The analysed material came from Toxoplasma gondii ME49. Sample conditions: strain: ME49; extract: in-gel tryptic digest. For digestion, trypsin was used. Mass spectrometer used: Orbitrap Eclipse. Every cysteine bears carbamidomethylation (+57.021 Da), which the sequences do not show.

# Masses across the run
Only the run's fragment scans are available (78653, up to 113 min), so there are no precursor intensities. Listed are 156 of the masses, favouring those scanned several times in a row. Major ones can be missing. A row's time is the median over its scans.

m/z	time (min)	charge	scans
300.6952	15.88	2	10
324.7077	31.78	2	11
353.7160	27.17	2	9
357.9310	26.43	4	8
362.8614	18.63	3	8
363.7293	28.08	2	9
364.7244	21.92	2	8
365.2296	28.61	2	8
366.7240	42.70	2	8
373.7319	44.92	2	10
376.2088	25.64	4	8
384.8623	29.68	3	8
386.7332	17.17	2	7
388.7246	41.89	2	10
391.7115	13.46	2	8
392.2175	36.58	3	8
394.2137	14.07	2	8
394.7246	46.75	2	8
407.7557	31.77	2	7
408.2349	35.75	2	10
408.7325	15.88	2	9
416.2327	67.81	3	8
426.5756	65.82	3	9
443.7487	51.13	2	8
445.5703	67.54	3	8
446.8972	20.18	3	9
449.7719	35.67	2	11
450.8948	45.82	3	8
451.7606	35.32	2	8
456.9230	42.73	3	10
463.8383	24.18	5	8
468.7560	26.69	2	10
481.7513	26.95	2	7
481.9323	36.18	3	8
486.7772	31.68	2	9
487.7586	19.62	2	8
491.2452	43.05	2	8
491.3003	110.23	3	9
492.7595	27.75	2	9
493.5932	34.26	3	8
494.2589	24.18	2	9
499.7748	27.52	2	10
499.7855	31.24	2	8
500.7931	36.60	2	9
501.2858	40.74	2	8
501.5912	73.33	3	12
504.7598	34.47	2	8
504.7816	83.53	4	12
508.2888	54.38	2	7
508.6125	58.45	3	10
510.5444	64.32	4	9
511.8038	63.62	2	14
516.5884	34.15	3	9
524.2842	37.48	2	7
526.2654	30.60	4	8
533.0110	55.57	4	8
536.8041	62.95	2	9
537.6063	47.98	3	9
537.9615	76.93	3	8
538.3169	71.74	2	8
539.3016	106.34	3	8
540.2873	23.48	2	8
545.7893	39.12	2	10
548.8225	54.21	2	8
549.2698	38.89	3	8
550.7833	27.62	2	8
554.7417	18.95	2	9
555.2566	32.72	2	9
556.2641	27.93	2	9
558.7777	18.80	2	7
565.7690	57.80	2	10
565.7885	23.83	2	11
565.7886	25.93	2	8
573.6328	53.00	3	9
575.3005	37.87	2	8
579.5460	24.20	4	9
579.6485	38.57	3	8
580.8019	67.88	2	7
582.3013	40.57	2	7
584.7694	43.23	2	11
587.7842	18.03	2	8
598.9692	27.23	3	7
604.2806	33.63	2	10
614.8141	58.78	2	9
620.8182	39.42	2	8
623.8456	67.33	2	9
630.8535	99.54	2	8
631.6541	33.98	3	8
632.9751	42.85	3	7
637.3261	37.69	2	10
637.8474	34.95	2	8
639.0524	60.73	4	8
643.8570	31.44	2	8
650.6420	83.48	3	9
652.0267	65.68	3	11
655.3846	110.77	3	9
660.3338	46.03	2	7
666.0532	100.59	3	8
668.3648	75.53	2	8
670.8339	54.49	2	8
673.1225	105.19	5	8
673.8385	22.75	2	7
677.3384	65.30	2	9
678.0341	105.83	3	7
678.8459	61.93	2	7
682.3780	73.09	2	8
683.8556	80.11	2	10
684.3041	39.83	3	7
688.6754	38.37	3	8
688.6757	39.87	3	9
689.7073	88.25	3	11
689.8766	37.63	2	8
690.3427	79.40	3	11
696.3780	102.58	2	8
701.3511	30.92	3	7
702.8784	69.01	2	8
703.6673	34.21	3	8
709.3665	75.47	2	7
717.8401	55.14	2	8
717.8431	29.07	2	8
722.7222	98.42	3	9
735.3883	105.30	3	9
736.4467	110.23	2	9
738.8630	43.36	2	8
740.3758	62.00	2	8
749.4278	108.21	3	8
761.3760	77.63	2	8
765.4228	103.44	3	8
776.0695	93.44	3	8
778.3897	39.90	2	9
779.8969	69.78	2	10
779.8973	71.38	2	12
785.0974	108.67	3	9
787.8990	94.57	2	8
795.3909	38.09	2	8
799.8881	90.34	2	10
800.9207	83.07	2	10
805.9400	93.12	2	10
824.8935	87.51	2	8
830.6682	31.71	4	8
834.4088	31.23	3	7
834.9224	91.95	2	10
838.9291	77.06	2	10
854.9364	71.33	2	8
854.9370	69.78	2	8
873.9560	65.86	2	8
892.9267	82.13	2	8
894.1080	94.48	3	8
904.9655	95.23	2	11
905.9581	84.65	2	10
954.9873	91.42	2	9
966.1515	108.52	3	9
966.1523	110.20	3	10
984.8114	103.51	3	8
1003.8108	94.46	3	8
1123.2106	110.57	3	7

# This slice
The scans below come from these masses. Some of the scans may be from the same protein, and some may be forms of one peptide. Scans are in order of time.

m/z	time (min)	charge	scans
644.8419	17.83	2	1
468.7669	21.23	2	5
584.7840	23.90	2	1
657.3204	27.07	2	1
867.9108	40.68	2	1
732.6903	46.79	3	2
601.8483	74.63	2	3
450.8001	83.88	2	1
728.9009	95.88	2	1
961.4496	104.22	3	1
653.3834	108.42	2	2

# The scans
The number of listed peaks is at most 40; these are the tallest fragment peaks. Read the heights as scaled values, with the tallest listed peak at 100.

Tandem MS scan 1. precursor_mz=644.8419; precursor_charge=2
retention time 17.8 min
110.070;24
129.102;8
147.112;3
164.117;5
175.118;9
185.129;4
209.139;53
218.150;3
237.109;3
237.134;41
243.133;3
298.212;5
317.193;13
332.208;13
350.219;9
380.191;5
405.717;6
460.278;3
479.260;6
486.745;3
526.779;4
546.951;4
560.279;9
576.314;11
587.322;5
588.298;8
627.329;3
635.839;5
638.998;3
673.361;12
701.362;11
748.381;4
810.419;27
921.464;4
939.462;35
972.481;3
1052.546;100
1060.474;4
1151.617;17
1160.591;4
Fragment matches:
- 175.118: y1
- 317.193: y3
- 560.279: y5
- 673.361: y6
- 810.419: y7
- 405.717: y7(2+)
- 939.462: y8
- 1052.546: y9
- 526.779: y9(2+)
- 1151.617: y10
- 576.314: y10(2+)
- 237.134: b2
- 350.219: b3
- 479.260: b4
- 972.481: b8
- 486.745: b8(2+)
- 921.464: y8-H2O
- 332.208: b3-H2O
- 209.139: a2
- 635.839: p-H2O(2+)
- 243.133: internal IE
- 380.191: internal IEH
- 110.070: imm(H)
Candidate sequences: {"HVIEHLQDAAR": "very strong"}

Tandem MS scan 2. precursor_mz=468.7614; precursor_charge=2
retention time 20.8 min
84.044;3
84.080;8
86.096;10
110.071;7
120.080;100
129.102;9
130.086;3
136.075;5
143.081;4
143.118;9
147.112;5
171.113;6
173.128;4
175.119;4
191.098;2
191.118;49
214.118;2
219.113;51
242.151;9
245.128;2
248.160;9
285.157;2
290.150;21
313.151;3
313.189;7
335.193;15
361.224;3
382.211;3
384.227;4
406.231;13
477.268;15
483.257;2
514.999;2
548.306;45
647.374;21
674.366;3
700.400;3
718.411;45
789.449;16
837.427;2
Fragment matches:
- 147.112: y1
- 248.160: y2
- 335.193: y3
- 406.231: y4
- 477.268: y5
- 548.306: y6
- 647.374: y7
- 718.411: y8
- 789.449: y9
- 219.113: b2
- 290.150: b3
- 129.102: y1-H2O
- 130.086: y1-NH3
- 700.400: y8-H2O
- 191.118: a2
- 143.081: internal AA
- 143.118: internal AV-CO
- 171.113: internal AV
- 214.118: internal AAA
- 242.151: internal AAV
- 313.189: internal AAVA
- 84.080: imm(K-NH3)
- 120.080: imm(F)
Candidate sequences: {"FAAVAAASTK": "very strong"}

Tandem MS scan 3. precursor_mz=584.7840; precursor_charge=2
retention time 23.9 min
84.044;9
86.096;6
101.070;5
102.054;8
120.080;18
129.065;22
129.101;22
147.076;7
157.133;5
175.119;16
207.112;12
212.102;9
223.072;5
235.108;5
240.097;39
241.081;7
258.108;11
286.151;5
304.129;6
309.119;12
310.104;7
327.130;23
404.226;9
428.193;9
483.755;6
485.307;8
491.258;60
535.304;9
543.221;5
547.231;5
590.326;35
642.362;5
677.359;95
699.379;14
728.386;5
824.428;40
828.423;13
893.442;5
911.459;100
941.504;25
Fragment matches:
- 175.119: y1
- 404.226: y3
- 491.258: y4
- 590.326: y5
- 677.359: y6
- 824.428: y7
- 911.459: y8
- 258.108: b2
- 286.151: y2-NH3
- 893.442: y8-H2O
- 240.097: b2-H2O
- 241.081: b2-NH3
- 327.130: b3-H2O
- 102.054: a1
- 207.112: internal SF-CO
- 235.108: internal SF
- 84.044: imm(E-H2O)
- 101.070: imm(Q)
- 120.080: imm(F)
Candidate sequences: {"EQSFSVSTQR": "very strong"}

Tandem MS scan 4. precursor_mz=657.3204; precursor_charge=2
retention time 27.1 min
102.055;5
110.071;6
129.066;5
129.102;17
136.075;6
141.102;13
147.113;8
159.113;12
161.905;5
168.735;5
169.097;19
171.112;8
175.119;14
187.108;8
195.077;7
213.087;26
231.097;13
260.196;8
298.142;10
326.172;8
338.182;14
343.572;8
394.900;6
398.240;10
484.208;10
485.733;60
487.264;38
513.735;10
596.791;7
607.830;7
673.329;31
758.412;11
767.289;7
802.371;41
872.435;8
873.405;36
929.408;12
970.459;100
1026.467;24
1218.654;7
Fragment matches:
- 175.119: y1
- 487.264: y5
- 673.329: y7
- 802.371: y8
- 873.405: y9
- 970.459: y10
- 485.733: y10(2+)
- 231.097: b2
- 213.087: b2-H2O
- 326.172: b3-H2O
- 102.055: a1
- 129.066: internal AG
- 141.102: internal PA-CO
- 169.097: internal PA
- 298.142: internal PAE
Candidate sequences: {"ETLPAEGEPSAGR": "very strong"}

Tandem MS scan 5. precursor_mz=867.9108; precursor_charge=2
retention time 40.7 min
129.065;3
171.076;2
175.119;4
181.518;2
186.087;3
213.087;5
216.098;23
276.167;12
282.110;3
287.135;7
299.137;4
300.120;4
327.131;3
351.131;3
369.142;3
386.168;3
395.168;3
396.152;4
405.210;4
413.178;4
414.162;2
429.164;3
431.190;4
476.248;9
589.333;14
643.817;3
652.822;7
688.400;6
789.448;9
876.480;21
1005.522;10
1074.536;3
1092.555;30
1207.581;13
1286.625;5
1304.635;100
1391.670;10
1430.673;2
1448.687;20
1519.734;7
Fragment matches:
- 175.119: y1
- 276.167: y2
- 405.210: y3
- 476.248: y4
- 589.333: y5
- 688.400: y6
- 789.448: y7
- 876.480: y8
- 1005.522: y9
- 1092.555: y10
- 1207.581: y11
- 1304.635: y12
- 652.822: y12(2+)
- 1391.670: y13
- 1448.687: y14
- 1519.734: y15
- 216.098: b2
- 287.135: b3
- 431.190: b5
- 1074.536: y10-H2O
- 1286.625: y12-H2O
- 643.817: y12-H2O(2+)
- 1430.673: y14-H2O
- 327.131: b4-NH3
- 413.178: b5-H2O
- 414.162: b5-NH3
- 129.065: internal AG
- 186.087: internal NA
- 213.087: internal PD
- 282.110: internal SPD-H2O
- 300.120: internal SPD
- 429.164: internal PDSE
Candidate sequences: {"TNAGSPDSESTVLAETR": "very strong"}

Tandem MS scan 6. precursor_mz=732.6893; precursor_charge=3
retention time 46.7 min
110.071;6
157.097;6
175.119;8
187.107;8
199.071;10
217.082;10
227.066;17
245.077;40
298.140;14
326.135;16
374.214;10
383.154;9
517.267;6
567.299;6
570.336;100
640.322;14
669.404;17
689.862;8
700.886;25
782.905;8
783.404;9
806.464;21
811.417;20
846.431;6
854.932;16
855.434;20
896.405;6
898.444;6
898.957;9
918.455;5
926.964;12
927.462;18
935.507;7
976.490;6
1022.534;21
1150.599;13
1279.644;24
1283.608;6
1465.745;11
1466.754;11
Fragment matches:
- 175.119: y1
- 374.214: y4
- 570.336: y6
- 669.404: y7
- 806.464: y8
- 935.507: y9
- 1022.534: y10
- 1150.599: y11
- 1279.644: y12
- 640.322: y12(2+)
- 689.862: y13(2+)
- 1465.745: y14
- 782.905: y15(2+)
- 811.417: y16(2+)
- 854.932: y17(2+)
- 898.444: y18(2+)
- 926.964: y19(2+)
- 976.490: y20(2+)
- 245.077: b2
- 846.431: y17-NH3(2+)
- 918.455: y19-NH3(2+)
- 227.066: b2-H2O
- 326.135: b3-H2O
- 383.154: b4-H2O
- 217.082: a2
- 157.097: internal VG
- 187.107: internal VS
- 110.071: imm(H)
- 783.404: y15(2+) isotope
- 855.434: y17(2+) isotope
- 927.462: y19(2+) isotope
- 1466.754: y14 isotope
Candidate sequences: {"EDVGSSGVSVEQSEHVPVAGAR": "very strong"}

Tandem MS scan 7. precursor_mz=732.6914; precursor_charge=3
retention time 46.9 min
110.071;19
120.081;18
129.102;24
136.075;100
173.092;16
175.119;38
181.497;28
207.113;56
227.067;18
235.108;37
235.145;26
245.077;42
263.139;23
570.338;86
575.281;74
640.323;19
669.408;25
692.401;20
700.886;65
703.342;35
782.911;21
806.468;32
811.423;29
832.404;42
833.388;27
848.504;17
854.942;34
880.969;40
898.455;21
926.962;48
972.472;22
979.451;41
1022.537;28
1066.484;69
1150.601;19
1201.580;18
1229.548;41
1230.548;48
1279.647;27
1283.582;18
The same precursor as scan 6 and at about the same time. Recurring here: that scan's y11, y12, y12(2+), y15(2+), y16(2+), y17(2+), y18(2+) and y19(2+).
Fragment matches:
- 175.119: y1
- 570.338: y6
- 669.408: y7
- 806.468: y8
- 1022.537: y10
- 1150.601: y11
- 1279.647: y12
- 640.323: y12(2+)
- 782.911: y15(2+)
- 811.423: y16(2+)
- 854.942: y17(2+)
- 898.455: y18(2+)
- 926.962: y19(2+)
- 245.077: b2
- 227.067: b2-H2O
- 110.071: imm(H)
Candidate sequences: {"EDVGSSGVSVEQSEHVPVAGAR": "very strong"}

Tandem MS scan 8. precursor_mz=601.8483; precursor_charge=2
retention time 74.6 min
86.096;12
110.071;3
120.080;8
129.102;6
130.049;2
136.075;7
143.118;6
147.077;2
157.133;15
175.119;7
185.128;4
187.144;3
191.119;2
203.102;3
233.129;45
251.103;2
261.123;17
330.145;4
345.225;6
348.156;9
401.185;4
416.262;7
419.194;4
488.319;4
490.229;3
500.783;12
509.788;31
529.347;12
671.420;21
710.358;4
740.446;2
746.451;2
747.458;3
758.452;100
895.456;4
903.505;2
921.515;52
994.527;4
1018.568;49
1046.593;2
Fragment matches:
- 175.119: y1
- 345.225: y3
- 416.262: y4
- 529.347: y5
- 671.420: y7
- 758.452: y8
- 921.515: y9
- 1018.568: y10
- 509.788: y10(2+)
- 185.128: b2
- 740.446: y8-H2O
- 903.505: y9-H2O
- 500.783: y10-H2O(2+)
- 157.133: a2
- 233.129: internal PY-CO
- 251.103: internal YS
- 261.123: internal PY
- 330.145: internal PYS-H2O
- 348.156: internal PYS
- 419.194: internal PYSA
- 490.229: internal PYSAA
- 86.096: imm(L/I)
- 136.075: imm(Y)
Candidate sequences: {"ALPYSAALAGIR": "very strong"}

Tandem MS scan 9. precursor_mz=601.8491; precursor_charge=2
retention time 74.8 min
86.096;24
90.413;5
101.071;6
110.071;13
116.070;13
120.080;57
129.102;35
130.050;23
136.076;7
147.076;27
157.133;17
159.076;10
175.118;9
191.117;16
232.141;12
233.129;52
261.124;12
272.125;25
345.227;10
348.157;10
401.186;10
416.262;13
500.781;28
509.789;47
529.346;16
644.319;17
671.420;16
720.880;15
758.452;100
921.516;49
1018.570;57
Same precursor as scan 8 and at about the same time. The peaks in common include that scan's y3, y4, y5, y7, y8, y9, y10 and y10(2+).
Fragment matches:
- 175.118: y1
- 345.227: y3
- 416.262: y4
- 529.346: y5
- 671.420: y7
- 758.452: y8
- 921.516: y9
- 1018.570: y10
- 509.789: y10(2+)
- 500.781: y10-H2O(2+)
- 157.133: a2
- 159.076: internal SA
- 233.129: internal PY-CO
- 261.124: internal PY
- 348.157: internal PYS
- 86.096: imm(L/I)
- 136.076: imm(Y)
Candidate sequences: {"ALPYSAALAGIR": "very strong"}

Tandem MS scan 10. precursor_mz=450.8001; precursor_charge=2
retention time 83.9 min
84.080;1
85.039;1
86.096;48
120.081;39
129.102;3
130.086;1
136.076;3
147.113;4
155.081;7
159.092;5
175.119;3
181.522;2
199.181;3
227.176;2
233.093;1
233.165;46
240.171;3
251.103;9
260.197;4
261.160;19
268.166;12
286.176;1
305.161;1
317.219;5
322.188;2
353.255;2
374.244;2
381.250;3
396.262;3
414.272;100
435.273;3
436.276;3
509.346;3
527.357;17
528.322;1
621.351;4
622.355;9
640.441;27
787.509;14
Fragment matches:
- 147.113: y1
- 260.197: y2
- 317.219: y3
- 414.272: y4
- 527.357: y5
- 640.441: y6
- 787.509: y7
- 261.160: b2
- 374.244: b3
- 129.102: y1-H2O
- 130.086: y1-NH3
- 396.262: y4-H2O
- 233.165: a2
- 155.081: internal PG
- 199.181: internal II-CO
- 227.176: internal II
- 268.166: internal IPG
- 381.250: internal IIPG
- 84.080: imm(K-NH3)
- 86.096: imm(L/I)
- 120.081: imm(F)
Candidate sequences: {"LFIIPGIK": "very strong"}

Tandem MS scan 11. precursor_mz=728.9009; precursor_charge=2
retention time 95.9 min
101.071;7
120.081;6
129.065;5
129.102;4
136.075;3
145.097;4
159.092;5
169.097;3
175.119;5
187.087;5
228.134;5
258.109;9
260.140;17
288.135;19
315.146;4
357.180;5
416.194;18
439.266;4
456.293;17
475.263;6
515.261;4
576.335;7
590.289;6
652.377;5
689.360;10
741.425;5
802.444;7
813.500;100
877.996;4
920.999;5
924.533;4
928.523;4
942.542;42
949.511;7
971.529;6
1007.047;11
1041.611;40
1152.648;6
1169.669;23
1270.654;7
Fragment matches:
- 175.119: y1
- 456.293: y4
- 813.500: y7
- 942.542: y8
- 1041.611: y9
- 1169.669: y10
- 288.135: b2
- 416.194: b3
- 515.261: b4
- 439.266: y4-NH3
- 924.533: y8-H2O
- 1152.648: y10-NH3
- 576.335: y10-H2O(2+)
- 260.140: a2
- 169.097: internal PA
- 228.134: internal QV
- 315.146: internal WQ
- 357.180: internal QVE
- 101.071: imm(Q)
- 120.081: imm(F)
- 159.092: imm(W)
Candidate sequences: {"TWQVEPFIPALR": "very strong"}

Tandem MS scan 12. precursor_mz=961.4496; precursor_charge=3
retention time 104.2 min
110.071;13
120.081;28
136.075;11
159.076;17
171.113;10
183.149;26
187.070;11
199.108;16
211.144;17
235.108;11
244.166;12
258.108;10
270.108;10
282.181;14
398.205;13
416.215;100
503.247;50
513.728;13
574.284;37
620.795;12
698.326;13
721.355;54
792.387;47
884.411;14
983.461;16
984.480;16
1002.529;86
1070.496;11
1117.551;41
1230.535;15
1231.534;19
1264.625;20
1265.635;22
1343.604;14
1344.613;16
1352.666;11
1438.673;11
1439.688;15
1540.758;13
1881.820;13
Fragment matches:
- 416.215: y4
- 503.247: y5
- 574.284: y6
- 721.355: y7
- 792.387: y8
- 1002.529: y10
- 1117.551: y11
- 1264.625: y12
- 1438.673: y14
- 187.070: b2
- 983.461: b10
- 1070.496: b11
- 1230.535: b12
- 1343.604: b13
- 398.205: y4-H2O
- 159.076: a2
- 171.113: internal PT-CO
- 183.149: internal PL-CO
- 199.108: internal PT
- 211.144: internal PL
- 235.108: internal SF
- 270.108: internal PGD
- 282.181: internal PLA
- 110.071: imm(H)
- 120.081: imm(F)
- 1231.534: b12 isotope
- 1265.635: y12 isotope
- 1344.613: b13 isotope
- 1439.688: y14 isotope
Candidate sequences: {"DAPTSFAGHVSCITSSFDPLAFASPGDK": "very strong"}

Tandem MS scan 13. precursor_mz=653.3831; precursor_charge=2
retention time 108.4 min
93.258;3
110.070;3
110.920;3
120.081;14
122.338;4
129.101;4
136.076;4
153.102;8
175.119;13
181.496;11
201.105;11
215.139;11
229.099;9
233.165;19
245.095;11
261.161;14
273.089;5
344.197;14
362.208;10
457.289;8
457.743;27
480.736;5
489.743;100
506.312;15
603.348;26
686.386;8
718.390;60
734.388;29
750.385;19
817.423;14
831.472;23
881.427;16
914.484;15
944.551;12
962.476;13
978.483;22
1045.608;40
Fragment matches:
- 175.119: y1
- 506.312: y4
- 718.390: y6
- 831.472: y7
- 944.551: y8
- 1045.608: y9
- 261.161: b2
- 362.208: b3
- 344.197: b3-H2O
- 457.289: b4-H2O
- 233.165: a2
- 120.081: imm(F)
Candidate sequences: {"FITLLPDAFLR": "very strong"}

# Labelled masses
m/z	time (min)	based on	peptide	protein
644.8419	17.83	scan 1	HVIEHLQDAAR	Hydrolase, NUDIX family protein (S8GFM7)
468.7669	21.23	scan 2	FAAVAAASTK	Hydrolase, NUDIX family protein (S8GFM7)
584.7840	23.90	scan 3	EQSFSVSTQR	Hydrolase, NUDIX family protein (S8GFM7)
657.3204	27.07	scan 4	ETLPAEGEPSAGR	Hydrolase, NUDIX family protein (S8GFM7)
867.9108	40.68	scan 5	TNAGSPDSESTVLAETR	Hydrolase, NUDIX family protein (S8GFM7)
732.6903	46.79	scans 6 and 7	EDVGSSGVSVEQSEHVPVAGAR	Hydrolase, NUDIX family protein (S8GFM7)
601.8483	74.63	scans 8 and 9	ALPYSAALAGIR	Hydrolase, NUDIX family protein (S8GFM7)
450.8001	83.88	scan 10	LFIIPGIK	Hydrolase, NUDIX family protein (S8GFM7)
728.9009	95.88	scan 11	TWQVEPFIPALR	Hydrolase, NUDIX family protein (S8GFM7)
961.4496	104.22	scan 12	DAPTSFAGHVSCITSSFDPLAFASPGDK	Hydrolase, NUDIX family protein (S8GFM7)
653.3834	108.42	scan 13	FITLLPDAFLR	Hydrolase, NUDIX family protein (S8GFM7)

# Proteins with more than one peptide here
- Scans 1, 2, 3, 4, 5, 6, 7, 8, 9, 10, 11, 12 and 13: 11 peptides of Hydrolase, NUDIX family protein (TGME49_227450, S8GFM7). These scans cover residues 399-420, 442-468, 520-547, 566-578, 677-687, 833-840, 889-900, 913-922 and 960-982 of its 2063 residues.